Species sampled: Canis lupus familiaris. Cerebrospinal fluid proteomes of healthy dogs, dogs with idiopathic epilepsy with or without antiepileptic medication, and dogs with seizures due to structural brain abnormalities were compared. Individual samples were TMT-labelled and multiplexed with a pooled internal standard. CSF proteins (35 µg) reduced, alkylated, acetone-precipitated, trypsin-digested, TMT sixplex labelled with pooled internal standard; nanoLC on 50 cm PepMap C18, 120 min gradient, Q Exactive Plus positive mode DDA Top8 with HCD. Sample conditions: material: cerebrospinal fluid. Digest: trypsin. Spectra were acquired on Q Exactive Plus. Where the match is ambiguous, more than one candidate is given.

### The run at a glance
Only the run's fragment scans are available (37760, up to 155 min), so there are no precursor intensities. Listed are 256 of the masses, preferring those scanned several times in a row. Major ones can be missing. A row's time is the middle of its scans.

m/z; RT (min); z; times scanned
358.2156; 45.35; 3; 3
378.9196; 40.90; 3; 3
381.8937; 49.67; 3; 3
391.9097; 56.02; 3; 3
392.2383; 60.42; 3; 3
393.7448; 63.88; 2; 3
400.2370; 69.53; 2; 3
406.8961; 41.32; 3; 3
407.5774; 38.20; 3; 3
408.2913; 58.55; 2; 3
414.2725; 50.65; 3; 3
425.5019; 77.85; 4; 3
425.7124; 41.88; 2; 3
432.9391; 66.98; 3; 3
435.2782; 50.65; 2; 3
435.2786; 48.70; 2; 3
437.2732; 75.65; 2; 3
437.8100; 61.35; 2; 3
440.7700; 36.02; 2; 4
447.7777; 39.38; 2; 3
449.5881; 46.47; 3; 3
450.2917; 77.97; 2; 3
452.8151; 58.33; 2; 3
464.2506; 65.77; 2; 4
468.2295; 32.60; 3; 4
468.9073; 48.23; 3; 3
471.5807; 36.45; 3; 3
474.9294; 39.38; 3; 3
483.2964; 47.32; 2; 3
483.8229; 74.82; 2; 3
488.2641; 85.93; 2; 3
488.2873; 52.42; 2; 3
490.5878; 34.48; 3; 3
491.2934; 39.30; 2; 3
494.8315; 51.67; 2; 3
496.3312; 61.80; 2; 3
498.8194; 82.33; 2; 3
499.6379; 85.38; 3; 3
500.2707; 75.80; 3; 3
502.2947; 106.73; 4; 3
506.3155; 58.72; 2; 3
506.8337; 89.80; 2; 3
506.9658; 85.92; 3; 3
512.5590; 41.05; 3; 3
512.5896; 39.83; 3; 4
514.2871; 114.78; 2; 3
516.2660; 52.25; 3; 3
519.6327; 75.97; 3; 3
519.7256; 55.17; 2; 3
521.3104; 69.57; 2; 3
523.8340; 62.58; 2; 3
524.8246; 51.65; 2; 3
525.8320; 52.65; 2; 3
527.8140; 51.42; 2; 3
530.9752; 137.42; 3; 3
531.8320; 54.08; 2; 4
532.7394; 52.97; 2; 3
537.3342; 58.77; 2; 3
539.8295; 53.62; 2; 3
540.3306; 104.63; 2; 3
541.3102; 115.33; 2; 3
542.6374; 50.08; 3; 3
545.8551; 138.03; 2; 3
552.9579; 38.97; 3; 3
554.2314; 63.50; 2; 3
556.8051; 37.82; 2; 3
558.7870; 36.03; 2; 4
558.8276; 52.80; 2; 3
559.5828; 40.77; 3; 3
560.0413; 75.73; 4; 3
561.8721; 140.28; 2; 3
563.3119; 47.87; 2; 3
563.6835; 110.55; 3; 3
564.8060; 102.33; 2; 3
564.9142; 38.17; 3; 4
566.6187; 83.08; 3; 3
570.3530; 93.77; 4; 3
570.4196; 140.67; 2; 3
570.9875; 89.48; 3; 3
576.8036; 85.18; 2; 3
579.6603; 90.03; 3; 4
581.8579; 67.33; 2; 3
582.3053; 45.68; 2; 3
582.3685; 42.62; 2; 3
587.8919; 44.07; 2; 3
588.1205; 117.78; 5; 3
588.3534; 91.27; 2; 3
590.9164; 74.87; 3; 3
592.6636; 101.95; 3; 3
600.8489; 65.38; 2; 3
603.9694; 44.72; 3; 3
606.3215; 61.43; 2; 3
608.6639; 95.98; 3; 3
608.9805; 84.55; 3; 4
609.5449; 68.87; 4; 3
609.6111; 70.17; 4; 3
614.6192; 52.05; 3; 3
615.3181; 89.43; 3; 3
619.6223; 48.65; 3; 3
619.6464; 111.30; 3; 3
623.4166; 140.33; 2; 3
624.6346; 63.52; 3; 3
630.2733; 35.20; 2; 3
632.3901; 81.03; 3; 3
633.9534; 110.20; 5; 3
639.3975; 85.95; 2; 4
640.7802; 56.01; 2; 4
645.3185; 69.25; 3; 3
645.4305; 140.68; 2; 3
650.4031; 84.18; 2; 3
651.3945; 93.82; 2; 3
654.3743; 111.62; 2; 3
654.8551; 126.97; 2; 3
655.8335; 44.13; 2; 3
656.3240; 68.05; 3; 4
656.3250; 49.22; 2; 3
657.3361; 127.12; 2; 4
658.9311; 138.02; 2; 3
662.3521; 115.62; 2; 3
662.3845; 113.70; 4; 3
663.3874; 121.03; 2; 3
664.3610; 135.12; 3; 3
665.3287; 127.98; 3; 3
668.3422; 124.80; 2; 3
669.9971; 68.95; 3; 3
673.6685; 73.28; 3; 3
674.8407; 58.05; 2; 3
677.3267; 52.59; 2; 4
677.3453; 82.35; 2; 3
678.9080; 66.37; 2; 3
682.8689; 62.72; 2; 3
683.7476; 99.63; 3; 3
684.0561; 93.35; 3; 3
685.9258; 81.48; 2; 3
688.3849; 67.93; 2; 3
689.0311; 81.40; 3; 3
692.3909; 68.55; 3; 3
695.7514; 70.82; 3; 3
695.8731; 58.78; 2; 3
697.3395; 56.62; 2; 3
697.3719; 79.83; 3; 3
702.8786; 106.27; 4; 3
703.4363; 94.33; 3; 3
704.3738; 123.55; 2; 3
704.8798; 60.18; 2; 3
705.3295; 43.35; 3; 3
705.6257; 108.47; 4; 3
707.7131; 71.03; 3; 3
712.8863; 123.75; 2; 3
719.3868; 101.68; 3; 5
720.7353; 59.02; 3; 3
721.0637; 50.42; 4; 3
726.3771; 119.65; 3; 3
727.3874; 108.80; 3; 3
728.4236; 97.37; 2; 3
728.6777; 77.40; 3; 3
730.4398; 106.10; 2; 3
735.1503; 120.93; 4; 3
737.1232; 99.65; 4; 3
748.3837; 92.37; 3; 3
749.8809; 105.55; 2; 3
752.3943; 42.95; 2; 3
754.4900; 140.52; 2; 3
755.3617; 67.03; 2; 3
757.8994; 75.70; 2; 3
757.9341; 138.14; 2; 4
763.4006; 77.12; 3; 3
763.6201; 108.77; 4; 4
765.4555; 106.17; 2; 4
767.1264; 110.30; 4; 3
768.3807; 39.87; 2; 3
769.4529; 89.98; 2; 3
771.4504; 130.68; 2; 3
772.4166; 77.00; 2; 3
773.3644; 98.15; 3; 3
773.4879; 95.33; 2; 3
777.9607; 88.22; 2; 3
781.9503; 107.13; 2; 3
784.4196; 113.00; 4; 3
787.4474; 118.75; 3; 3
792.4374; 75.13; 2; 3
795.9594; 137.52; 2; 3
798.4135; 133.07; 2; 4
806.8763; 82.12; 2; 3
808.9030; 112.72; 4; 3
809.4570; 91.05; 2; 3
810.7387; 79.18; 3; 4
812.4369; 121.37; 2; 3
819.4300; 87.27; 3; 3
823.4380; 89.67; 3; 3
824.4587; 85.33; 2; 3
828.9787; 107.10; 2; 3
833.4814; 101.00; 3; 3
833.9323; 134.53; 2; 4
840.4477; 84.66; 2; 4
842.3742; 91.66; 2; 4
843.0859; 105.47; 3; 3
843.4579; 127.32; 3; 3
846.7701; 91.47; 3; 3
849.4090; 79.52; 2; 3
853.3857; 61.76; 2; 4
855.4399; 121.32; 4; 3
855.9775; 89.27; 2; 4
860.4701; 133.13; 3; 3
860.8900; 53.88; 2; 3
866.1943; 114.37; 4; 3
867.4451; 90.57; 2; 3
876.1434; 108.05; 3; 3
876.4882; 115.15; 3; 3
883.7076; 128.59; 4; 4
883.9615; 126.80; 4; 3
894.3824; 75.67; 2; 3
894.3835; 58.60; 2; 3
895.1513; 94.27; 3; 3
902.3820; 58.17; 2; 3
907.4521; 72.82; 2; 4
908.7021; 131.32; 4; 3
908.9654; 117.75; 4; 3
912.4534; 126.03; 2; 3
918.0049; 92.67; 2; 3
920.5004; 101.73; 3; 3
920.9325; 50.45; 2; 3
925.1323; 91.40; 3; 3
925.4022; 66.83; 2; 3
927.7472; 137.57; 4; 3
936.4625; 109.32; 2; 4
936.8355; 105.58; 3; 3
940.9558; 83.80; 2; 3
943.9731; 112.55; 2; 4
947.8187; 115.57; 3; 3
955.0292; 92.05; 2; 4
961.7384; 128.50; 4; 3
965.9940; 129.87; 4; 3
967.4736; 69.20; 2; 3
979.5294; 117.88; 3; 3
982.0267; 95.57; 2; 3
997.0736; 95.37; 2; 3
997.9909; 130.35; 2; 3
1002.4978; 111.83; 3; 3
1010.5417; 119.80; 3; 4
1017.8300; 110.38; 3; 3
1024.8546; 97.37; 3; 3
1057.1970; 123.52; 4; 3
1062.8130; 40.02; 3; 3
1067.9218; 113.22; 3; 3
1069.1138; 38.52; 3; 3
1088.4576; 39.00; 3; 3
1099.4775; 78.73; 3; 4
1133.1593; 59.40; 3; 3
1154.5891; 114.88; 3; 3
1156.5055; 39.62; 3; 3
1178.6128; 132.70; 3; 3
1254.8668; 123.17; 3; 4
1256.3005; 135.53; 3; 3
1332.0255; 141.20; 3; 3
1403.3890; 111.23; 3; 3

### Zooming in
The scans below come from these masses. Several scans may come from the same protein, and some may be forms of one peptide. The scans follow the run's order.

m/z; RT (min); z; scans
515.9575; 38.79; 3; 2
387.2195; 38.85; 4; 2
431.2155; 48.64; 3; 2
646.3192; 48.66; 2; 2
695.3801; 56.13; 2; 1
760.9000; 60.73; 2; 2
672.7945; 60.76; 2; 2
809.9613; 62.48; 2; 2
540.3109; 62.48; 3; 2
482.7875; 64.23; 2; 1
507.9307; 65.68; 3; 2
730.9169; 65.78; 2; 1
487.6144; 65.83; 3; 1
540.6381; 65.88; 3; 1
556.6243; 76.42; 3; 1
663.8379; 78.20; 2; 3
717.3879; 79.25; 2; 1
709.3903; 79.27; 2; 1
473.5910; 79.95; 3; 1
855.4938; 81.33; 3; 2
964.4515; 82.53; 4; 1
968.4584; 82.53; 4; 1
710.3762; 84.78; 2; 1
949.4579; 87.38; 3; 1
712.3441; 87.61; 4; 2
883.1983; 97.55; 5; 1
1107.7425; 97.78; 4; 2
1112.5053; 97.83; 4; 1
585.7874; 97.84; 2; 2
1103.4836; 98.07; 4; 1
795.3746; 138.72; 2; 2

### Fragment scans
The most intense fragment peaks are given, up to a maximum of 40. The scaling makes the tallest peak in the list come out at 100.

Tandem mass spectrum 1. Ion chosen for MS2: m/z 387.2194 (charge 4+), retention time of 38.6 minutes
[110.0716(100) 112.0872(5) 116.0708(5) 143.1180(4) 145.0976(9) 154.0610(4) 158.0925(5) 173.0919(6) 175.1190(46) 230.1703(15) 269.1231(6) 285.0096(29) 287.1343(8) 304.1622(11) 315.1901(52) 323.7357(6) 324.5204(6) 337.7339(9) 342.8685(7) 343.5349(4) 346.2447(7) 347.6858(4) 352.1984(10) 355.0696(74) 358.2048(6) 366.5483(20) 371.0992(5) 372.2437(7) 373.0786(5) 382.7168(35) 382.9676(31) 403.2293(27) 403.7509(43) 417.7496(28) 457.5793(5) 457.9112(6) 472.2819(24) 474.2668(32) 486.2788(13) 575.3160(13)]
Marked peaks: immonium H (110.0716); immonium R-NH3 (112.0872); int(TA-CO) (145.0976); y1-NH3 (158.0925); int(TA) (173.0919); y1 (175.1190); whole tag (230.1703); y2-NH3 (287.1343); y2 (304.1622); b4(3+) (324.5204); b2(2+) (337.7339); y6-H2O(2+) (347.6858); b5(3+) (358.2048); precursor-H2O(4+) (382.7168); precursor-NH3(4+) (382.9676); y3 (403.2293); b3(2+) (417.7496); y4 (474.2668); b4(2+) (486.2788); y5 (575.3160)
Shortlist:
* (+229.16)-K(+229.16)SC(+57.02)HTAVER (0.99)

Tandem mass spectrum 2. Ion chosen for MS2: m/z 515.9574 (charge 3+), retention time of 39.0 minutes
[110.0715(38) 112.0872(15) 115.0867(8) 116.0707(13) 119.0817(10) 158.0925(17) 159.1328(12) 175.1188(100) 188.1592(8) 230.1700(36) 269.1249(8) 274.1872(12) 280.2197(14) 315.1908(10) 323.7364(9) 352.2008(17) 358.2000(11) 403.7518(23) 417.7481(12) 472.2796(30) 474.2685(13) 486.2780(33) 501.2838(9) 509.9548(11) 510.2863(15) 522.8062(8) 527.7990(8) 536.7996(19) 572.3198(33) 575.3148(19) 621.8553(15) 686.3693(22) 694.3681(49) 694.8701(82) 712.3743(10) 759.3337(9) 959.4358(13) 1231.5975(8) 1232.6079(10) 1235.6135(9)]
Same neutral mass as scan 1, in a different charge state and at about the same time. The peaks in common include scan 1's b3(2+), b4(2+), y1, y4 and y5.
Marked peaks: immonium H (110.0715); immonium R-NH3 (112.0872); y1-NH3 (158.0925); y1 (175.1188); whole tag (230.1700); b3(2+) (417.7481); y4 (474.2685); b4(2+) (486.2780); precursor-H2O(3+) (509.9548); precursor-NH3(3+) (510.2863); b5-H2O(2+) (527.7990); b5(2+) (536.7996); b6(2+) (572.3198); y5 (575.3148); b7(2+) (621.8553); b8(2+) (686.3693); y6-H2O (694.3681); y6 (712.3743); y8 (959.4358)
Shortlist:
* (+229.16)-K(+229.16)SC(+57.02)HTAVER (0.99)

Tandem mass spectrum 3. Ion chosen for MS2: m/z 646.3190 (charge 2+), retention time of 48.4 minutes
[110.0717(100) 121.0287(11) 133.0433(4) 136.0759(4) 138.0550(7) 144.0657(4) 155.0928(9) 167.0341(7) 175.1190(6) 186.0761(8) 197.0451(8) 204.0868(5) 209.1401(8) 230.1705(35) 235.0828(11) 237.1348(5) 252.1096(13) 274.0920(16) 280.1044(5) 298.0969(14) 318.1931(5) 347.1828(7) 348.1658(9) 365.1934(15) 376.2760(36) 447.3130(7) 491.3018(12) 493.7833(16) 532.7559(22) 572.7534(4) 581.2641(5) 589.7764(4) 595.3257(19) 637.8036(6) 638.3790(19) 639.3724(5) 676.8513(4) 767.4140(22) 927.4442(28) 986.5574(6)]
Marked peaks: immonium H (110.0717); immonium C(cam) (133.0433); whole tag (230.1705); int(NH) (252.1096); int(HC(+57.02)) (298.0969); b3-H2O (347.1828); b3-NH3 (348.1658); b3 (365.1934); y1 (376.2760); y2 (491.3018); y6(2+) (532.7559); y7-NH3(2+) (581.2641); y7(2+) (589.7764); precursor-NH3(2+) (637.8036); y4 (767.4140); y5 (927.4442)
Shortlist:
* INHC(+57.02)EFDK(+229.16) (0.99)

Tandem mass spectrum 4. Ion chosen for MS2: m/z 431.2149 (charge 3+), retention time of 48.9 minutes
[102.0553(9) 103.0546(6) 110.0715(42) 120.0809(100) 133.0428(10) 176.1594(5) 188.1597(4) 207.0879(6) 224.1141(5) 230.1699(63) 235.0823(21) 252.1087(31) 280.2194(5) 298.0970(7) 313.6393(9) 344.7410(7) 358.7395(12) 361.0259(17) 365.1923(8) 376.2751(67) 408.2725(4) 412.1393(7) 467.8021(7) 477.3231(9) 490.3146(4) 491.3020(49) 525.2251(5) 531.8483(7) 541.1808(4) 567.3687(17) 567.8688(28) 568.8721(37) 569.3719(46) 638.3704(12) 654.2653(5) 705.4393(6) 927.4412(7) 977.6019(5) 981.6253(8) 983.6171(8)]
The same neutral mass as scan 3, at another charge. Shared peaks include scan 3's b3, y1, y2 and y5.
Marked peaks: immonium E (102.0553); immonium H (110.0715); immonium F (120.0809); immonium C(cam) (133.0428); int(NH-CO) (224.1141); whole tag (230.1699); int(NH) (252.1087); int(HC(+57.02)) (298.0970); b3 (365.1923); y1 (376.2751); int(NHC(+57.02)) (412.1393); y2 (491.3020); b4 (525.2251); int(NHC(+57.02)E) (541.1808); y3 (638.3704); b5 (654.2653); y5 (927.4412)
Shortlist:
* INHC(+57.02)EFDK(+229.16) (0.99)

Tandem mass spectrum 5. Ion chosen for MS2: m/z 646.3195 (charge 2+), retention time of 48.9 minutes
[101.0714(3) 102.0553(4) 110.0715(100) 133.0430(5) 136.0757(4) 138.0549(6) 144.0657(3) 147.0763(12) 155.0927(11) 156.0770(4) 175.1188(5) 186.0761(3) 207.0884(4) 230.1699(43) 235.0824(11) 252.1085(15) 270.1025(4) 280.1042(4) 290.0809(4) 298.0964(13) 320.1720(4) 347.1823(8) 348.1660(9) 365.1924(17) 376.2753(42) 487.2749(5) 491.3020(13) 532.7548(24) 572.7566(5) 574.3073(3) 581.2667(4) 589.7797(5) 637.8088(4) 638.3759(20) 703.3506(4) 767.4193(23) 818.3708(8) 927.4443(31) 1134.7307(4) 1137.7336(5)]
The same precursor as scan 3. Recurring here: scan 3's b3, y1, y2, y4, y5, y6(2+) and y7(2+).
Marked peaks: immonium E (102.0553); immonium H (110.0715); immonium C(cam) (133.0430); whole tag (230.1699); int(NH) (252.1085); int(HC(+57.02)-CO) (270.1025); int(C(+57.02)E) (290.0809); int(HC(+57.02)) (298.0964); b3-H2O (347.1823); b3-NH3 (348.1660); b3 (365.1924); y1 (376.2753); y2 (491.3020); y6(2+) (532.7548); y7-NH3(2+) (581.2667); y7(2+) (589.7797); precursor-NH3(2+) (637.8088); y3 (638.3759); y4 (767.4193); y5 (927.4443)
Shortlist:
* INHC(+57.02)EFDK(+229.16) (0.99)

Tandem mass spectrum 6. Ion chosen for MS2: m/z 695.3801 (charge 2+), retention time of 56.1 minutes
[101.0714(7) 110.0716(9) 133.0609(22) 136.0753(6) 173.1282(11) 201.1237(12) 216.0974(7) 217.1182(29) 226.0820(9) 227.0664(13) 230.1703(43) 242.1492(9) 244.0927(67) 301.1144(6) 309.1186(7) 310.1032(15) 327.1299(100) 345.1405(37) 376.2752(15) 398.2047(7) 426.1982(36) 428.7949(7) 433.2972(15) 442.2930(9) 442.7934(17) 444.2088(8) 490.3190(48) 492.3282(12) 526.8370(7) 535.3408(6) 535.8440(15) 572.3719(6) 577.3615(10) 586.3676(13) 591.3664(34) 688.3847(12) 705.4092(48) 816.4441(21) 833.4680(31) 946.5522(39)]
Marked peaks: immonium Q (101.0714); int(TV-CO) (173.1282); int(TV) (201.1237); a2 (216.0974); b2-H2O (226.0820); b2-NH3 (227.0664); whole tag (230.1703); int(LQ) (242.1492); b2 (244.0927); b3-H2O (327.1299); b3 (345.1405); y1 (376.2752); b4-H2O (426.1982); y2 (433.2972); b4 (444.2088); y3 (490.3190); y4 (591.3664); y5-NH3 (688.3847); y5 (705.4092); y6-NH3 (816.4441); y6 (833.4680); y7 (946.5522)
Shortlist:
* DQTVLQNTGGK(+229.16) (0.99)

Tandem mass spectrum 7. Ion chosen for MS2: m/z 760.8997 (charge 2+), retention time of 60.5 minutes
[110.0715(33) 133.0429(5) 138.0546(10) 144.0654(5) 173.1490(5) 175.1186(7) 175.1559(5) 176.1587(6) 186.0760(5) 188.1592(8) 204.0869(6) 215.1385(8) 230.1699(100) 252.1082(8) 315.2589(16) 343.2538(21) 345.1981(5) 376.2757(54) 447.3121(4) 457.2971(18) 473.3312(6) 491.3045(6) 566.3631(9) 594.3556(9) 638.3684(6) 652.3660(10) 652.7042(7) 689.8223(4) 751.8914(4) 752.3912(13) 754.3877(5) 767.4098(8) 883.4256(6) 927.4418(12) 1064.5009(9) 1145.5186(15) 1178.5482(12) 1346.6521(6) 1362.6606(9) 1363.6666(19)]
Compared with scan 5, this peptide measures about 229.16 Da heavier. Shared peaks include that scan's y1, y2, y3, y4 and y5. Shifted by that mass: that scan's b3 to 594.3556.
Marked peaks: immonium H (110.0715); immonium C(cam) (133.0429); whole tag (230.1699); int(NH) (252.1082); a1 (315.2589); b1 (343.2538); y1 (376.2757); b2 (457.2971); y2 (491.3045); a3 (566.3631); b3 (594.3556); y3 (638.3684); precursor-H2O(2+) (751.8914); precursor-NH3(2+) (752.3912); b4 (754.3877); y4 (767.4098); b5 (883.4256); y5 (927.4418); y6 (1064.5009); b7 (1145.5186); y7 (1178.5482)
Shortlist:
* (+229.16)-INHC(+57.02)EFDK(+229.16) (0.99)

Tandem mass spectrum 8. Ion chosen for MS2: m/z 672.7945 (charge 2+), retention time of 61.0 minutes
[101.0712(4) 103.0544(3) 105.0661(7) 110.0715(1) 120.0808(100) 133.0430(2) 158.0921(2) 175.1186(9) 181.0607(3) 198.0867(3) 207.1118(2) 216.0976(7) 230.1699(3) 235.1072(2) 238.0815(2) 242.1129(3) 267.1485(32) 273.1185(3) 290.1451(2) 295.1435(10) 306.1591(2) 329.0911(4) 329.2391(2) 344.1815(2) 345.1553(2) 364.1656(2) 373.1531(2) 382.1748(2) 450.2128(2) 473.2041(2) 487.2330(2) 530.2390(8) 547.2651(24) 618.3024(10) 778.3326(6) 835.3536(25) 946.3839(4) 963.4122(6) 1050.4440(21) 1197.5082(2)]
Marked peaks: immonium Q (101.0712); immonium F (120.0808); immonium C(cam) (133.0430); y1-NH3 (158.0921); y1 (175.1186); int(SQ-H2O) (198.0867); int(FS-CO) (207.1118); int(SQ) (216.0976); int(FS) (235.1072); int(PGS) (242.1129); a2 (267.1485); int(SQG) (273.1185); b2 (295.1435); y2 (306.1591); b3-H2O (364.1656); int(PGSM) (373.1531); b3 (382.1748); y4 (450.2128); y9-H2O(2+) (473.2041); y5-NH3 (530.2390); y5 (547.2651); y6 (618.3024); y7 (778.3326); y8 (835.3536); y9-NH3 (946.3839); y9 (963.4122); y10 (1050.4440); y11 (1197.5082)
Shortlist:
* FFSQGC(+57.02)APGSMR (0.99)

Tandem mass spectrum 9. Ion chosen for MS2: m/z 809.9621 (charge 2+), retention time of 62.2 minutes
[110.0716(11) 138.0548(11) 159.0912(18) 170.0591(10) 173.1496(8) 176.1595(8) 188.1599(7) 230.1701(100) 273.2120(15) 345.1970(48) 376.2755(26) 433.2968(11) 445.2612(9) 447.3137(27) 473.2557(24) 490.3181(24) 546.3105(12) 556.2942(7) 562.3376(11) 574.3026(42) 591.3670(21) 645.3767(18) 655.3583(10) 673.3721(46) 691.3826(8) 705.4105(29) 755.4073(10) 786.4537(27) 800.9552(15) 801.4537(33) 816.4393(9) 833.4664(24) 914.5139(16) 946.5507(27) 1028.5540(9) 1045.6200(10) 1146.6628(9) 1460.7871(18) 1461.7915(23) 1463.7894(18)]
Relative to scan 6, the neutral mass is about 229.16 Da heavier. Shared peaks include scan 6's y1, y2, y3, y4, y5, y6 and y7. Shifted by that mass: scan 6's b2 to 473.2557, b3 to 574.3026, b4 to 673.3721.
Marked peaks: whole tag (230.1701); b1 (345.1970); y1 (376.2755); y2 (433.2968); a2 (445.2612); b2 (473.2557); y3 (490.3181); a3 (546.3105); b3-H2O (556.2942); b3 (574.3026); y4 (591.3670); a4 (645.3767); b4-H2O (655.3583); b4 (673.3721); y5 (705.4105); b5 (786.4537); precursor-H2O(2+) (800.9552); precursor-NH3(2+) (801.4537); y6-NH3 (816.4393); y6 (833.4664); b6 (914.5139); y7 (946.5507); b7 (1028.5540); y8 (1045.6200); y9 (1146.6628)
Shortlist:
* (+229.16)-DQTVLQNTGGK(+229.16) (0.99)

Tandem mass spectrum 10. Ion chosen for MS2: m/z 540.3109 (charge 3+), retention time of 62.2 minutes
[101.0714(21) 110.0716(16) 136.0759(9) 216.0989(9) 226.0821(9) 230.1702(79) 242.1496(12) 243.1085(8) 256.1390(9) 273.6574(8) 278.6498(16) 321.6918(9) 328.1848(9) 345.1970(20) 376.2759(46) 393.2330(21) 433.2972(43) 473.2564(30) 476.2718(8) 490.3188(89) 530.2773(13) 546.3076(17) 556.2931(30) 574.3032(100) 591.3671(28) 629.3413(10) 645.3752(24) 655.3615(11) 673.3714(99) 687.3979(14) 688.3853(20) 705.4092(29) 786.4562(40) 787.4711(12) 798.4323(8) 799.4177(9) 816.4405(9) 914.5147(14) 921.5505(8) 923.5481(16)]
Same neutral mass as scan 9, at another charge and at about the same time. Recurring here: scan 9's b4, b5, b6, y1, y2, y3, y4 and y5.
Marked peaks: immonium Q (101.0714); int(NT) (216.0989); whole tag (230.1702); int(LQ) (242.1496); int(QN) (243.1085); b1 (345.1970); y1 (376.2759); y2 (433.2972); b2 (473.2564); y3 (490.3188); a3 (546.3076); b3-H2O (556.2931); b3 (574.3032); y4 (591.3671); a4 (645.3752); b4-H2O (655.3615); b4 (673.3714); y5-H2O (687.3979); y5-NH3 (688.3853); y5 (705.4092); b5 (786.4562); y6-NH3 (816.4405); b6 (914.5147)
Shortlist:
* (+229.16)-DQTVLQNTGGK(+229.16) (0.99)

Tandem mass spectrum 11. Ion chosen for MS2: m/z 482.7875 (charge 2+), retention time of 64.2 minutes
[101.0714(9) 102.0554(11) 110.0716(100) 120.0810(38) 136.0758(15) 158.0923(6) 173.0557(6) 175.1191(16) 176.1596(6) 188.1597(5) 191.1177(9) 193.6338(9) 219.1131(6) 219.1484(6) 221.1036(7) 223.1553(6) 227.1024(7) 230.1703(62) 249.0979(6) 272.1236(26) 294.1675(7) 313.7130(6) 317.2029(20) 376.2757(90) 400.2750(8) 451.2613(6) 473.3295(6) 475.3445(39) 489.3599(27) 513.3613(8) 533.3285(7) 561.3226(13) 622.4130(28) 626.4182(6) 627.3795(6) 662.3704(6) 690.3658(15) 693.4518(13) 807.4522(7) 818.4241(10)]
Marked peaks: immonium F (120.0810); b2 (173.0557); whole tag (230.1703); b3 (272.1236); y1 (376.2757); y2 (475.3445); y3 (622.4130); y4 (693.4518)
Shortlist:
* GDVAFVK(+229.16) (0.98)

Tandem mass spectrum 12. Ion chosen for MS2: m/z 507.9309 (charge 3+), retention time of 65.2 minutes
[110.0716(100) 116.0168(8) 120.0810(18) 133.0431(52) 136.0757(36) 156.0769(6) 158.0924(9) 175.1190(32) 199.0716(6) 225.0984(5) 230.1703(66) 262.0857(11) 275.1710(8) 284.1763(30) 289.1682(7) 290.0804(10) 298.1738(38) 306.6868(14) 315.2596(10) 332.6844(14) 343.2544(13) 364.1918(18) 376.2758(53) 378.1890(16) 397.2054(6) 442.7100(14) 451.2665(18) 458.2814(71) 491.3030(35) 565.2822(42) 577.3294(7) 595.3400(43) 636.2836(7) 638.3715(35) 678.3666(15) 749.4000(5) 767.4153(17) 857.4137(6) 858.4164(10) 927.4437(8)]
Relative to scan 7, this peptide measures about 0.99 Da heavier. Shared peaks include that scan's b1, y1, y2, y3, y4 and y5. Moved by the same mass: scan 7's b2 to 458.2814, b3 to 595.3400.
Marked peaks: immonium H (110.0716); immonium F (120.0810); immonium C(cam) (133.0431); whole tag (230.1703); int(C(+57.02)E-CO) (262.0857); b3-H2O(2+) (289.1682); int(C(+57.02)E) (290.0804); b3(2+) (298.1738); a1 (315.2596); b1 (343.2544); y1 (376.2758); b4(2+) (378.1890); b5(2+) (442.7100); b2 (458.2814); y2 (491.3030); b3-H2O (577.3294); b3 (595.3400); y3 (638.3715); y4-H2O (749.4000); y4 (767.4153); y5 (927.4437)
Shortlist:
* (+229.16)-IN(+0.98)HC(+57.02)EFDK(+229.16) (0.99)

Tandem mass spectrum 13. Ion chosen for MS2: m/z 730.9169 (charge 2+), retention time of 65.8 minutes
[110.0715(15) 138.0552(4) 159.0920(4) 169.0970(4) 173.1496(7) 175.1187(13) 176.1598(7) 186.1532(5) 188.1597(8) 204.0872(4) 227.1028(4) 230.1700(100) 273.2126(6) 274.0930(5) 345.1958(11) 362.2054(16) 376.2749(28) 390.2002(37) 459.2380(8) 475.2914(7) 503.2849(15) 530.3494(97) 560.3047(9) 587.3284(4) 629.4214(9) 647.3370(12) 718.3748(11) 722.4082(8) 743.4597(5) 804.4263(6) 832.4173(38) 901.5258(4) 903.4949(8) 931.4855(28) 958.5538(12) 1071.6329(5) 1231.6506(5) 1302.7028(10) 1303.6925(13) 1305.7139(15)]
Marked peaks: whole tag (230.1700); a1 (362.2054); y1 (376.2749); b1 (390.2002); a2 (475.2914); b2 (503.2849); y3 (530.3494); b3 (560.3047); y4 (629.4214); b4 (647.3370); b5 (718.3748); precursor-NH3(2+) (722.4082); y5 (743.4597); a6 (804.4263); b6 (832.4173); y7 (901.5258); a7 (903.4949); b7 (931.4855); y8 (958.5538); y9 (1071.6329)
Shortlist:
* (+229.16)-C(+57.02)IGSANVPGK(+229.16) (0.99)

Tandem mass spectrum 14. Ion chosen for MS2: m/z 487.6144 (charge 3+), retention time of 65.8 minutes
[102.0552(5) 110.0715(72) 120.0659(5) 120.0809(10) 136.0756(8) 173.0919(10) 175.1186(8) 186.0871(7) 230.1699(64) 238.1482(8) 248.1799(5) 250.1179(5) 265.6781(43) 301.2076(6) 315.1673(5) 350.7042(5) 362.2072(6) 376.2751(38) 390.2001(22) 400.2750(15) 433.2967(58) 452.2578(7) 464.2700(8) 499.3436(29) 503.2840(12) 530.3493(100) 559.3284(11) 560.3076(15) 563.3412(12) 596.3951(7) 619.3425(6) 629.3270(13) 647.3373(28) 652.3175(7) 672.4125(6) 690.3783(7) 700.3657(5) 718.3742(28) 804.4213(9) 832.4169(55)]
Same neutral mass as scan 13, in a different charge state and at about the same time. The peaks in common include scan 13's b1, b2, b3, b4, b5, b6, y1 and y3.
Marked peaks: int(AN) (186.0871); whole tag (230.1699); y3(2+) (265.6781); a1 (362.2072); y1 (376.2751); b1 (390.2001); y2 (433.2967); b2 (503.2840); y3 (530.3493); b3 (560.3076); a4 (619.3425); b4-H2O (629.3270); b4 (647.3373); a5 (690.3783); b5-H2O (700.3657); b5 (718.3742); a6 (804.4213); b6 (832.4169)
Shortlist:
* (+229.16)-C(+57.02)IGSANVPGK(+229.16) (0.99)

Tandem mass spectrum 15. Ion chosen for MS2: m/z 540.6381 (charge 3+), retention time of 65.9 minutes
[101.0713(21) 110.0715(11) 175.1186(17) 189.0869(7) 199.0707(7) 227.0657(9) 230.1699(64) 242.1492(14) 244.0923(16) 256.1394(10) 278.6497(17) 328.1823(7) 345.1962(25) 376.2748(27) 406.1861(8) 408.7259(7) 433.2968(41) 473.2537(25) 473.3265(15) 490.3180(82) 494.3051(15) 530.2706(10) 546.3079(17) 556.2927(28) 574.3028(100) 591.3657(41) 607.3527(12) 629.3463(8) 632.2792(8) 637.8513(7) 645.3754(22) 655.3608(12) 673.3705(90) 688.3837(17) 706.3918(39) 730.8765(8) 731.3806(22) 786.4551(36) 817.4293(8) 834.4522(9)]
Relative to scan 10, the neutral mass is about 0.98 Da heavier. Recurring here: that scan's b2, b3, b4, b5, y1, y2, y3 and y4. Moved by the same mass: scan 10's y5 to 706.3918.
Marked peaks: immonium Q (101.0713); whole tag (230.1699); int(LQ) (242.1492); int(QN(+0.98)) (244.0923); b1 (345.1962); y1 (376.2748); y6-H2O(2+) (408.7259); y2 (433.2968); b2 (473.2537); y3 (490.3180); a3 (546.3079); b3-H2O (556.2927); b3 (574.3028); y4 (591.3657); y10-H2O(2+) (629.3463); a4 (645.3754); b4-H2O (655.3608); b4 (673.3705); y5-H2O (688.3837); y5 (706.3918); b5 (786.4551); y6-NH3 (817.4293); y6 (834.4522)
Shortlist:
* (+229.16)-DQTVLQN(+0.98)TGGK(+229.16) (0.99)

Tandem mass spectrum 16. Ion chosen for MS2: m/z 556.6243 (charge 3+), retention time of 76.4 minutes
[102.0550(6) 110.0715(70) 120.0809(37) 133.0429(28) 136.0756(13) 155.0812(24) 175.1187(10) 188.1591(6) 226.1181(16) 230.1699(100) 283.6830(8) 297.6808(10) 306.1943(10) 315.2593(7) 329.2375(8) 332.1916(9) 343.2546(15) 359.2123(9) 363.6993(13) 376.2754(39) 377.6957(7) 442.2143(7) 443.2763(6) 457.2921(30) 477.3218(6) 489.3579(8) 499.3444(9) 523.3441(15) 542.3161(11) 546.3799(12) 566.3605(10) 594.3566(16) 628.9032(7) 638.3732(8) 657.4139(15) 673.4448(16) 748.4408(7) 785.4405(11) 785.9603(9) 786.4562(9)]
Relative to scan 7, the neutral mass is about 147.07 Da heavier. Shared peaks include that scan's b1, b2 and b3. Moved by the same mass: that scan's y1 to 523.3441 (y2 here), y2 to 638.3732 (y3 here), y3 to 785.4405 (y4 here).
Marked peaks: immonium E (102.0550); immonium H (110.0715); immonium F (120.0809); immonium C(cam) (133.0429); whole tag (230.1699); b3(2+) (297.6808); a1 (315.2593); b1 (343.2546); b4(2+) (377.6957); b5(2+) (442.2143); b2 (457.2921); y2 (523.3441); a3 (566.3605); b3 (594.3566); y3 (638.3732); y4 (785.4405)
Shortlist:
* (+229.16)-INHC(+57.02)EFDK(+229.16)F (0.99)

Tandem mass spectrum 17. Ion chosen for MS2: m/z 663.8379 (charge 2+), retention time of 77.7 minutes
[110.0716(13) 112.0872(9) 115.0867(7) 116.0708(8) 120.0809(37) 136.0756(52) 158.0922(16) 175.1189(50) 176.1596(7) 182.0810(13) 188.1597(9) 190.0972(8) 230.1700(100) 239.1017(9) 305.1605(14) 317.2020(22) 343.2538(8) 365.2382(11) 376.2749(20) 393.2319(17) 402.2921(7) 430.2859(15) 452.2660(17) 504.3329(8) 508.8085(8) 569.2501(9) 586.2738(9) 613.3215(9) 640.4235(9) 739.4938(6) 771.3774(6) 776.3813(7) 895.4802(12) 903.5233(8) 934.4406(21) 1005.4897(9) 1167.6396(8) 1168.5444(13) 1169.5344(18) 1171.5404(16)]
Marked peaks: immonium R-NH3 (112.0872); immonium F (120.0809); immonium Y (136.0756); y1-NH3 (158.0922); y1 (175.1189); whole tag (230.1700); y2-NH3 (305.1605); a1 (365.2382); b1 (393.2319); b3 (613.3215); y7 (771.3774); b4 (776.3813); b6 (934.4406); b7 (1005.4897)
Shortlist:
* (+229.16)-YYGYTGAFR (0.99)

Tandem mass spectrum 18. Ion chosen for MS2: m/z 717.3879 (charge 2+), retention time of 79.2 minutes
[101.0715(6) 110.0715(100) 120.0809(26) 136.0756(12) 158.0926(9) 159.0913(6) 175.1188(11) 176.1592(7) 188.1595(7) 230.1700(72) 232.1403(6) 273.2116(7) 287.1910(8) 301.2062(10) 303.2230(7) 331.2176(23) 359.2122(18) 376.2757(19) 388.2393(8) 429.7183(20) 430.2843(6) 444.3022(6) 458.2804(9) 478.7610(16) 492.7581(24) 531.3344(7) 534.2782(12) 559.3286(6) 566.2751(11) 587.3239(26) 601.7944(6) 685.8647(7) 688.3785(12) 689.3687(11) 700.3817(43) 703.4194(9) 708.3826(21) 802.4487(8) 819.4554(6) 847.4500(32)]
Marked peaks: immonium Q (101.0715); y1-NH3 (158.0926); immonium W (159.0913); y1 (175.1188); whole tag (230.1700); y2 (232.1403); a1 (303.2230); b1 (331.2176); b2 (444.3022); b3 (531.3344); y5 (587.3239); precursor-H2O(2+) (708.3826); a5 (819.4554); b5 (847.4500)
Shortlist:
* (+229.16)-TISW(+15.99)NNLQGR (0.75)

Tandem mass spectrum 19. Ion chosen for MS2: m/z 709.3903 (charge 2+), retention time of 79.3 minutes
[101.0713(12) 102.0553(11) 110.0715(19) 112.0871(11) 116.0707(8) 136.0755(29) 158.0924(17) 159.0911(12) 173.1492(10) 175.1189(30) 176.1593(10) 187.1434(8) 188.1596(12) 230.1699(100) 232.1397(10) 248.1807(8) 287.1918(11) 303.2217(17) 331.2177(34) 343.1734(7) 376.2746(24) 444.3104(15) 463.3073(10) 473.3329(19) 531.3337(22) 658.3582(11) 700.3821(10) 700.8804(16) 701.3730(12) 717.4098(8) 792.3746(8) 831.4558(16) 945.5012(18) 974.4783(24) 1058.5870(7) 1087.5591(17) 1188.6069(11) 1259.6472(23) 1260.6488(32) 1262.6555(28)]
Marked peaks: immonium Q (101.0713); immonium R-NH3 (112.0871); y1-NH3 (158.0924); immonium W (159.0911); y1 (175.1189); whole tag (230.1699); y2 (232.1397); a1 (303.2217); b1 (331.2177); y3-NH3 (343.1734); b3 (531.3337); precursor-H2O(2+) (700.3821); precursor-NH3(2+) (700.8804); y6 (701.3730); b4 (717.4098); b5 (831.4558); b6 (945.5012); y8 (974.4783); b7 (1058.5870); y9 (1087.5591)
Shortlist:
* (+229.16)-TISWNNLQGR (0.99)

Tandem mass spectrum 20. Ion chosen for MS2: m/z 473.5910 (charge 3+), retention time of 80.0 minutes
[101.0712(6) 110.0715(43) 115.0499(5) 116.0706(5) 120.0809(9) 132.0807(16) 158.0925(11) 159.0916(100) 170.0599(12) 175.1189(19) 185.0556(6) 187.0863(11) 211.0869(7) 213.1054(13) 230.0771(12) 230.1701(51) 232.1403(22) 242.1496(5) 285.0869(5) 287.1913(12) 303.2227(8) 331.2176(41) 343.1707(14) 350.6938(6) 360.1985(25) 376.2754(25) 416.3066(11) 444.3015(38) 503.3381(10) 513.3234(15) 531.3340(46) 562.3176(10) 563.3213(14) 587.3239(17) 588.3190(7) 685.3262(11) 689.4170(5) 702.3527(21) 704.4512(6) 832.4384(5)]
Compared with scan 19, this peptide measures about 0.99 Da heavier. The peaks in common include that scan's b1, b3, y1 and y2. Moved by the same mass: that scan's b5 to 832.4384, y6 to 702.3527.
Marked peaks: immonium Q (101.0712); y1-NH3 (158.0925); immonium W (159.0916); y1 (175.1189); int(N(+0.98)N) (230.0771); whole tag (230.1701); y2 (232.1403); int(LQ) (242.1496); a1 (303.2227); b1 (331.2176); y3-NH3 (343.1707); y3 (360.1985); a2 (416.3066); b2 (444.3015); a3 (503.3381); b3-H2O (513.3234); b3 (531.3340); y5 (587.3239); y6-NH3 (685.3262); y6 (702.3527); b5 (832.4384)
Shortlist:
* (+229.16)-TISWN(+0.98)NLQGR (0.98)

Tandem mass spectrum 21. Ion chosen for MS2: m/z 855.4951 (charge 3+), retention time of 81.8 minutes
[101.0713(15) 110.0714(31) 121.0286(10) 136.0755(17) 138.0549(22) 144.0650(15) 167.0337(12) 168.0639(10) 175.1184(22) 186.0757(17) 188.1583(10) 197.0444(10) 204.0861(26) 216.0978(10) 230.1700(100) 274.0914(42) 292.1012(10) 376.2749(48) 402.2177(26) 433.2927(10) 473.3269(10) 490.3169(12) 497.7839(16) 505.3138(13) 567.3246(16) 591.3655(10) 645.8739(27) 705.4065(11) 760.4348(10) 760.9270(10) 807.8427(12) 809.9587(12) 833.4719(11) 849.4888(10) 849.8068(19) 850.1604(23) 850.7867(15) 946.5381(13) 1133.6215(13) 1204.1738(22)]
Against scan 10, this peptide measures about 945.55 Da heavier. The peaks in common include scan 10's y1, y2, y3, y4 and y5.
Marked peaks: immonium Q (101.0713); int(TGG) (216.0978); whole tag (230.1700); y1 (376.2749); b2 (402.2177); y2 (433.2927); y3 (490.3169); y4 (591.3655); b8(2+) (645.8739); y5 (705.4065); b10(2+) (760.4348); b11(2+) (809.9587); y6 (833.4719); precursor-H2O(3+) (849.4888); precursor-NH3(3+) (849.8068); y7 (946.5381)
Shortlist:
* (+229.16)-GDVAFVK(+229.16)DQTVLQNTGGK(+229.16) (0.99)

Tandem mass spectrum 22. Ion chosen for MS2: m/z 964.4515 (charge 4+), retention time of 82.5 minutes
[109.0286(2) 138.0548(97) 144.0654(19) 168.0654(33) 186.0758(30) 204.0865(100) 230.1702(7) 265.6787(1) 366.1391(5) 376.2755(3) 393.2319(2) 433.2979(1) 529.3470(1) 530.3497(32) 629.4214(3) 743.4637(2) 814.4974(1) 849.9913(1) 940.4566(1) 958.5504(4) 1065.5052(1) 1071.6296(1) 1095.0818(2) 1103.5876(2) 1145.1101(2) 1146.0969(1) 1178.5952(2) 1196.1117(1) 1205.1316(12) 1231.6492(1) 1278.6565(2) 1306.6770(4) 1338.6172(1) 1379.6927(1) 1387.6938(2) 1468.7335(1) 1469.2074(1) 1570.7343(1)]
Marked peaks: HexNAc fragment (138.0548); HexNAc fragment (144.0654); HexNAc-2H2O (168.0654); HexNAc-H2O (186.0758); HexNAc (204.0865); whole tag (230.1702); y3(2+) (265.6787); HexHexNAc (366.1391); y1 (376.2755); y2 (433.2979); y3 (530.3497); y4 (629.4214); y5 (743.4637); y6 (814.4974); y8 (958.5504); y9 (1071.6296); Y0(2+) (1103.5876); Y1(2+) (1205.1316); Y2(2+) (1306.6770); Y2+Fuc(2+) (1379.6927); Y3(2+) (1387.6938); Y4(2+) (1468.7335)
Shortlist:
* (+229.16)-NSSLC(+57.02)ALC(+57.02)IGSANVPGK(+229.16) carrying about 1648 Da of N-glycan of unsettled composition, taking the precursor as the M+1 isotope peak (0.90)

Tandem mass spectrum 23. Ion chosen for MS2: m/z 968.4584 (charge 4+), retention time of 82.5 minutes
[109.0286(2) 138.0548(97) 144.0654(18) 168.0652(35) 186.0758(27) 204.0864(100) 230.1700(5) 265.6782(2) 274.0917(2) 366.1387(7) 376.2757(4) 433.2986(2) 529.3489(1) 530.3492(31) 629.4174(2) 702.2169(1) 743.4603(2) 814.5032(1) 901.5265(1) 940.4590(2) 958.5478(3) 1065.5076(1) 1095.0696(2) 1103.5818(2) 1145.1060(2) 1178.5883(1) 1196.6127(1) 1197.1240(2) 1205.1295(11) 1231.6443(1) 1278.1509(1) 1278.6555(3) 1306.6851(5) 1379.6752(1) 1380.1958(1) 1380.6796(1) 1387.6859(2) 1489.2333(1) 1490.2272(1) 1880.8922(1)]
Marked peaks: HexNAc fragment (138.0548); HexNAc fragment (144.0654); HexNAc-2H2O (168.0652); HexNAc-H2O (186.0758); HexNAc (204.0864); whole tag (230.1700); y3(2+) (265.6782); HexHexNAc (366.1387); y1 (376.2757); y2 (433.2986); y3 (530.3492); y4 (629.4174); y5 (743.4603); y6 (814.5032); y7 (901.5265); y8 (958.5478); Y0(2+) (1103.5818); Y1(2+) (1205.1295); Y2(2+) (1306.6851); Y3(2+) (1387.6859)
Shortlist:
* (+229.16)-NSSLC(+57.02)ALC(+57.02)IGSANVPGK(+229.16), glycosylated (about 1664 Da of glycan, composition uncertain), taking the precursor as the M+1 isotope peak (0.90)

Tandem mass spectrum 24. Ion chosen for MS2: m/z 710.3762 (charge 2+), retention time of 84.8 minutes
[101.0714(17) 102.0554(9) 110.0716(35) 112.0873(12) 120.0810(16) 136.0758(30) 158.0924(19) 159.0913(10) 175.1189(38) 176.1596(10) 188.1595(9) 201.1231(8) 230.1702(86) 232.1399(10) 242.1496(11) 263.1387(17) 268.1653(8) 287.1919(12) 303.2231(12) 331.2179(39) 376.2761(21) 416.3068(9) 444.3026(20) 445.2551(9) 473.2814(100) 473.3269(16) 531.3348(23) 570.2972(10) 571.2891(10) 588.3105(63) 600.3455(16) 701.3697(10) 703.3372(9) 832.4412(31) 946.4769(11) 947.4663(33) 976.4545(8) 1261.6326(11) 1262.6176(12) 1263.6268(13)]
Relative to scan 20, the neutral mass is about 0.99 Da heavier. Recurring here: scan 20's b1, b2, b3, b5, y1 and y2. Moved by the same mass: that scan's y5 to 588.3105, y6 to 703.3372.
Marked peaks: immonium Q (101.0714); immonium R-NH3 (112.0873); y1-NH3 (158.0924); immonium W (159.0913); y1 (175.1189); int(IS) (201.1231); whole tag (230.1702); y2 (232.1399); int(LQ) (242.1496); a1 (303.2231); b1 (331.2179); a2 (416.3068); b2 (444.3026); y4 (473.2814); b3 (531.3348); y5-NH3 (571.2891); y5 (588.3105); precursor-H2O(2+) (701.3697); y6 (703.3372); b5 (832.4412); b6 (947.4663); y8 (976.4545)
Shortlist:
* (+229.16)-TISWN(+0.98)N(+0.98)LQGR (0.98)

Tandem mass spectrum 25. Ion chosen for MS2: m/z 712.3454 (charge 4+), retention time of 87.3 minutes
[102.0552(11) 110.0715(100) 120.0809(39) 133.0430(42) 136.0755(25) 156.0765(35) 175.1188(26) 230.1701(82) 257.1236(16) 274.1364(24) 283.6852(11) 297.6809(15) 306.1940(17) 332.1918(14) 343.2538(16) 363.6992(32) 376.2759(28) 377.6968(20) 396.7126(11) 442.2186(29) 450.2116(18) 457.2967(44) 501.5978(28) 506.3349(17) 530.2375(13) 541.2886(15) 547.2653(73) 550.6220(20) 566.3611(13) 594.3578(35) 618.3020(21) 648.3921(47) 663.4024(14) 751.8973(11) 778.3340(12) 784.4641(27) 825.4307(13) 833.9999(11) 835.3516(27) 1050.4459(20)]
Compared with scan 16, the neutral mass is about 1178.50 Da heavier. Recurring here: that scan's b1, b2, b3, b3(2+), b4(2+) and b5(2+).
Marked peaks: immonium E (102.0552); immonium H (110.0715); immonium F (120.0809); immonium C(cam) (133.0430); y1 (175.1188); whole tag (230.1701); y5(2+) (274.1364); b3(2+) (297.6809); b1 (343.2538); b4(2+) (377.6968); b5(2+) (442.2186); y4 (450.2116); b2 (457.2967); b8(3+) (501.5978); y5-NH3 (530.2375); y5 (547.2653); b9(3+) (550.6220); a3 (566.3611); b3 (594.3578); y6 (618.3020); b8(2+) (751.8973); y7 (778.3340); b9(2+) (825.4307); y8 (835.3516); y10 (1050.4459)
Shortlist:
* (+229.16)-INHC(+57.02)EFDK(+229.16)FFSQGC(+57.02)APGSMR (0.99)

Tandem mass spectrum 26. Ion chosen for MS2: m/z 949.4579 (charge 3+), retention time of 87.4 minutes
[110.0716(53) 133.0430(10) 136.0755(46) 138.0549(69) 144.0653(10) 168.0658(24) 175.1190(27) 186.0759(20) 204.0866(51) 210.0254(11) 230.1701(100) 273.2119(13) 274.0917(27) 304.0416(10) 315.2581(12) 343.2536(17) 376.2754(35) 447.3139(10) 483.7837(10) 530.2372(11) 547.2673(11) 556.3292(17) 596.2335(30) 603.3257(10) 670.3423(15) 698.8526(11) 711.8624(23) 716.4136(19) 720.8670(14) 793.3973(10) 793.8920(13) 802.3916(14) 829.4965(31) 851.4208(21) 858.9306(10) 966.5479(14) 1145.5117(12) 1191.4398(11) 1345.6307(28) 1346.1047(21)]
The same neutral mass as scan 25, in a different charge state and at about the same time. Recurring here: scan 25's b1, y1 and y5.
Marked peaks: immonium H (110.0716); immonium C(cam) (133.0430); y1 (175.1190); whole tag (230.1701); a1 (315.2581); b1 (343.2536); y5-NH3 (530.2372); y5 (547.2673); y13(2+) (851.4208); b7 (1145.5117)
Shortlist:
* (+229.16)-INHC(+57.02)EFDK(+229.16)FFSQGC(+57.02)APGSMR (0.60)

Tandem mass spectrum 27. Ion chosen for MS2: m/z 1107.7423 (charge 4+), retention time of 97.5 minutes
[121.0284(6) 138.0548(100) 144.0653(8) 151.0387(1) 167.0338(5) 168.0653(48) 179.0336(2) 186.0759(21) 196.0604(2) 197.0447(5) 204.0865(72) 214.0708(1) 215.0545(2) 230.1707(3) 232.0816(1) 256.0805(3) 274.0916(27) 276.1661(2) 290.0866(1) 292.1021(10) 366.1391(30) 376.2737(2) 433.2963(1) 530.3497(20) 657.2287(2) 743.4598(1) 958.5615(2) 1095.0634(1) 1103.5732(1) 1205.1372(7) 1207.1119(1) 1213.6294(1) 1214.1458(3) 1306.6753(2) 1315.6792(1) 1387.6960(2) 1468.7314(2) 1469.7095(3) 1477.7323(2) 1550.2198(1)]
Marked peaks: HexNAc fragment (138.0548); HexNAc fragment (144.0653); HexNAc-2H2O (168.0653); HexNAc-H2O (186.0759); HexNAc (204.0865); whole tag (230.1707); NeuAc-H2O (274.0916); NeuAc (292.1021); HexHexNAc (366.1391); y1 (376.2737); y2 (433.2963); y3 (530.3497); HexHexNAcNeuAc (657.2287); y5 (743.4598); Y1(2+) (1205.1372); Y2(2+) (1306.6753); Y3(2+) (1387.6960); Y4(2+) (1468.7314)
Shortlist:
* (+229.16)-NSSLC(+57.02)ALC(+57.02)IGSANVPGK(+229.16) with an N-glycan of about 2222 Da, composition not settled (0.90)

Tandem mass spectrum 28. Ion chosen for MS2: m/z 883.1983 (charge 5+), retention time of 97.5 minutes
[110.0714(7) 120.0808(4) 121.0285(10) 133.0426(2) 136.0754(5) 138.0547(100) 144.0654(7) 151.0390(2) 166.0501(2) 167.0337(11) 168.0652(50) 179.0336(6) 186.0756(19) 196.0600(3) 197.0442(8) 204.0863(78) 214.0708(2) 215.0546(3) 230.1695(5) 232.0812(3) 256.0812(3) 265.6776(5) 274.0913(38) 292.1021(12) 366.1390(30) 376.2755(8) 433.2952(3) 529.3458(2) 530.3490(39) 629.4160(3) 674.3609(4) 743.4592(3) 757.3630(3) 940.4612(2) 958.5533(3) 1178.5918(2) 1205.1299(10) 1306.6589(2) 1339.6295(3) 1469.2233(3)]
Marked peaks: immonium C(cam) (133.0426); HexNAc fragment (138.0547); HexNAc fragment (144.0654); HexNAc-2H2O (168.0652); HexNAc-H2O (186.0756); HexNAc (204.0863); whole tag (230.1695); y3(2+) (265.6776); NeuAc-H2O (274.0913); NeuAc (292.1021); HexHexNAc (366.1390); y1 (376.2755); y2 (433.2952); y3 (530.3490); y4 (629.4160); y5 (743.4592); y8 (958.5533); Y1(2+) (1205.1299); Y2(2+) (1306.6589)
Shortlist:
* (+229.16)-N(+2204.77)SSLC(+57.02)ALC(+57.02)IGSANVPGK(+229.16) picked at isotope +1 (0.90)

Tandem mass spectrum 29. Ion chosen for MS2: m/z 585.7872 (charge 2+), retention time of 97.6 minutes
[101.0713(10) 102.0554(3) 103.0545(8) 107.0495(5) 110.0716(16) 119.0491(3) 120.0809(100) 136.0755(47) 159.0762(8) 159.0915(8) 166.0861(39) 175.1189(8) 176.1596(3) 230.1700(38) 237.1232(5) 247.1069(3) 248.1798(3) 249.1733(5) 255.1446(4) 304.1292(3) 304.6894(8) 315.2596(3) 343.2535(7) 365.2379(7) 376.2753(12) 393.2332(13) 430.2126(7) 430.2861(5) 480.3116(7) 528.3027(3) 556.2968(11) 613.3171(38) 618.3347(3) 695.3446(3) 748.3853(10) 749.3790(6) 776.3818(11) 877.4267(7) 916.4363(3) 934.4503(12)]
Relative to scan 17, the neutral mass is about 156.10 Da lighter. Shared peaks include scan 17's b1, b3, b4 and b6.
Marked peaks: immonium F (120.0809); immonium Y (136.0755); int(TG) (159.0762); y1 (166.0861); whole tag (230.1700); y2 (237.1232); a1 (365.2379); b1 (393.2332); a2 (528.3027); b2 (556.2968); b3 (613.3171); a4 (748.3853); b4 (776.3818); b5 (877.4267); b6-H2O (916.4363); b6 (934.4503)
Shortlist:
* (+229.16)-YYGYTGAF (0.99)

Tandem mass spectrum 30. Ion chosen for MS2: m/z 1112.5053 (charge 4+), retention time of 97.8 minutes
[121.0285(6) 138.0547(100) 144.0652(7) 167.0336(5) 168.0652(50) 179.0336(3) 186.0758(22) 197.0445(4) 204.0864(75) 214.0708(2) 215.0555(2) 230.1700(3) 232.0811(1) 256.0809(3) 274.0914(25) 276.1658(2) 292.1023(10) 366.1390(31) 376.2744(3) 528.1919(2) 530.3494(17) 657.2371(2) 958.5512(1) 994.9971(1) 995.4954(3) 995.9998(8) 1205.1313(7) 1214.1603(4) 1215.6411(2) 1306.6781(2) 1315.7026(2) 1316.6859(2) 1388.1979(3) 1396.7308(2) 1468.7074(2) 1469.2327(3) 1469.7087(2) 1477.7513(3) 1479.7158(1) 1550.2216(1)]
Marked peaks: -
Shortlist: no reliable match

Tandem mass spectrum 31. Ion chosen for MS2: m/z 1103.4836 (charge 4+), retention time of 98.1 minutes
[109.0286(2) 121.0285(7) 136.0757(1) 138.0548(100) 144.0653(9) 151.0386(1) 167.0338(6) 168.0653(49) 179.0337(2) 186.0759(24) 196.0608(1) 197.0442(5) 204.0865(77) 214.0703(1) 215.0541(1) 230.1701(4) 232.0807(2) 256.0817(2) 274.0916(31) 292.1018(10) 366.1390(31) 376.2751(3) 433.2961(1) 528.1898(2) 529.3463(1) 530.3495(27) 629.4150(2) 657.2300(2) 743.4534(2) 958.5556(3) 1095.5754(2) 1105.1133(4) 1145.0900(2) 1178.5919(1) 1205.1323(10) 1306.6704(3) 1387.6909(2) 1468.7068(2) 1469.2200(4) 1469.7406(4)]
Marked peaks: HexNAc fragment (138.0548); HexNAc fragment (144.0653); HexNAc-2H2O (168.0653); HexNAc-H2O (186.0759); HexNAc (204.0865); whole tag (230.1701); NeuAc-H2O (274.0916); NeuAc (292.1018); HexHexNAc (366.1390); y1 (376.2751); y2 (433.2961); Hex2HexNAc (528.1898); y3 (530.3495); y4 (629.4150); HexHexNAcNeuAc (657.2300); y5 (743.4534); y8 (958.5556); Y1(2+) (1205.1323); Y2(2+) (1306.6704); Y3(2+) (1387.6909); Y4(2+) (1468.7068); Y4(2+) isotope (1469.2200)
Shortlist:
* (+229.16)-NSSLC(+57.02)ALC(+57.02)IGSANVPGK(+229.16) plus an N-glycan near 2205 Da; its composition is open (0.90)

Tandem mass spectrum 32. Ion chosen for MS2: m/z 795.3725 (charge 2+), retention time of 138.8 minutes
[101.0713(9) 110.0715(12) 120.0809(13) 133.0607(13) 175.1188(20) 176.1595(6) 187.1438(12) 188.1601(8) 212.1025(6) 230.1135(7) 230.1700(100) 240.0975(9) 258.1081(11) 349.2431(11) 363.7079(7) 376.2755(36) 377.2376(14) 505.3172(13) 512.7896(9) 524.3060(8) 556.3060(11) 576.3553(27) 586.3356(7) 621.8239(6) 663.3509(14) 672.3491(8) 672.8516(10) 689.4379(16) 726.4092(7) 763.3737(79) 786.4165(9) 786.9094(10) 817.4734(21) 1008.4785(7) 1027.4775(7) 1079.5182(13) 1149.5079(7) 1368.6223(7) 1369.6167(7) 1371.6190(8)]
Marked peaks: immonium Q (101.0713); immonium F (120.0809); y1 (175.1188); whole tag (230.1700); a1 (349.2431); b1 (377.2376); b2 (524.3060); precursor-CH4SO(2+) (763.3737); b7 (1027.4775); y11-CH4SO (1149.5079)
Shortlist:
* (+229.16)-FFSQGC(+57.02)APGSM(+15.99)R (0.80)
* (+229.16)-FFSQGC(+57.02)AP(+15.99)GSMR (0.05)
The fragments leave the site open.

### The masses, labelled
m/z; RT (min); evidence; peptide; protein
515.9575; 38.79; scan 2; (+229.16)-K(+229.16)SC(+57.02)HTAVER; INHCA
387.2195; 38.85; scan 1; (+229.16)-K(+229.16)SC(+57.02)HTAVER; INHCA
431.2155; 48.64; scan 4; INHC(+57.02)EFDK(+229.16); INHCA
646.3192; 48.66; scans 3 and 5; INHC(+57.02)EFDK(+229.16); INHCA
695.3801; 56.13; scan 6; DQTVLQNTGGK(+229.16); INHCA
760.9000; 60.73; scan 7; (+229.16)-INHC(+57.02)EFDK(+229.16); INHCA
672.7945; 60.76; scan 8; FFSQGC(+57.02)APGSMR; INHCA
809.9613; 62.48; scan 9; (+229.16)-DQTVLQNTGGK(+229.16); INHCA
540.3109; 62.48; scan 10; (+229.16)-DQTVLQNTGGK(+229.16); INHCA
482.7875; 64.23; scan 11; GDVAFVK(+229.16); INHCA
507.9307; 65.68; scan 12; (+229.16)-IN(+0.98)HC(+57.02)EFDK(+229.16); INHCA
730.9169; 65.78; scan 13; (+229.16)-C(+57.02)IGSANVPGK(+229.16); INHCA
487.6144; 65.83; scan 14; (+229.16)-C(+57.02)IGSANVPGK(+229.16); INHCA
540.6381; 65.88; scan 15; (+229.16)-DQTVLQN(+0.98)TGGK(+229.16); INHCA
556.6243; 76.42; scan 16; (+229.16)-INHC(+57.02)EFDK(+229.16)F; INHCA
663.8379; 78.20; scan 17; (+229.16)-YYGYTGAFR; INHCA
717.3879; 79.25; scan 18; (+229.16)-TISW(+15.99)NNLQGR (uncertain); INHCA, if the peptide is right
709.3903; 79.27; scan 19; (+229.16)-TISWNNLQGR; INHCA
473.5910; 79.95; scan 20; (+229.16)-TISWN(+0.98)NLQGR; INHCA
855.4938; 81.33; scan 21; (+229.16)-GDVAFVK(+229.16)DQTVLQNTGGK(+229.16); INHCA
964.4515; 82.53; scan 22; (+229.16)-NSSLC(+57.02)ALC(+57.02)IGSANVPGK(+229.16) carrying about 1648 Da of N-glycan of unsettled composition, taking the precursor as the M+1 isotope peak; INHCA
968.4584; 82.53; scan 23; (+229.16)-NSSLC(+57.02)ALC(+57.02)IGSANVPGK(+229.16) plus an N-glycan near 1664 Da; its composition is open, taking the precursor as the M+1 isotope peak; INHCA
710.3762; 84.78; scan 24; (+229.16)-TISWN(+0.98)N(+0.98)LQGR; INHCA
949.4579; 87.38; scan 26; (+229.16)-INHC(+57.02)EFDK(+229.16)FFSQGC(+57.02)APGSMR (uncertain); INHCA, if the peptide is right
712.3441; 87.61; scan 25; (+229.16)-INHC(+57.02)EFDK(+229.16)FFSQGC(+57.02)APGSMR; INHCA
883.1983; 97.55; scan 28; (+229.16)-N(+2204.77)SSLC(+57.02)ALC(+57.02)IGSANVPGK(+229.16) picked at isotope +1; INHCA
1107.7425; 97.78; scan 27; (+229.16)-NSSLC(+57.02)ALC(+57.02)IGSANVPGK(+229.16) plus an N-glycan near 2222 Da; its composition is open; INHCA
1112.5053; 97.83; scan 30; not assigned; -
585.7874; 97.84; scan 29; (+229.16)-YYGYTGAF; INHCA
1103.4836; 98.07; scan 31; (+229.16)-NSSLC(+57.02)ALC(+57.02)IGSANVPGK(+229.16) carrying about 2205 Da of N-glycan of unsettled composition; INHCA
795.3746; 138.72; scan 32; (+229.16)-FFSQGC(+57.02)APGSM(+15.99)R (site uncertain); INHCA

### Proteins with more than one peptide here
- Scans 1, 2, 3, 4, 5, 6, 7, 8, 9, 10, 11, 12, 13, 14, 15, 16, 17, 19, 20, 21, 22, 23, 24, 25, 27, 28, 29, 31 and 32: 13 peptides of Serotransferrin (INHCA, A0A8C0TKF4). These scans cover residues 512-530, 545-581, 591-599 and 605-622 of its 756 residues. Scans 18 and 26 may belong here too.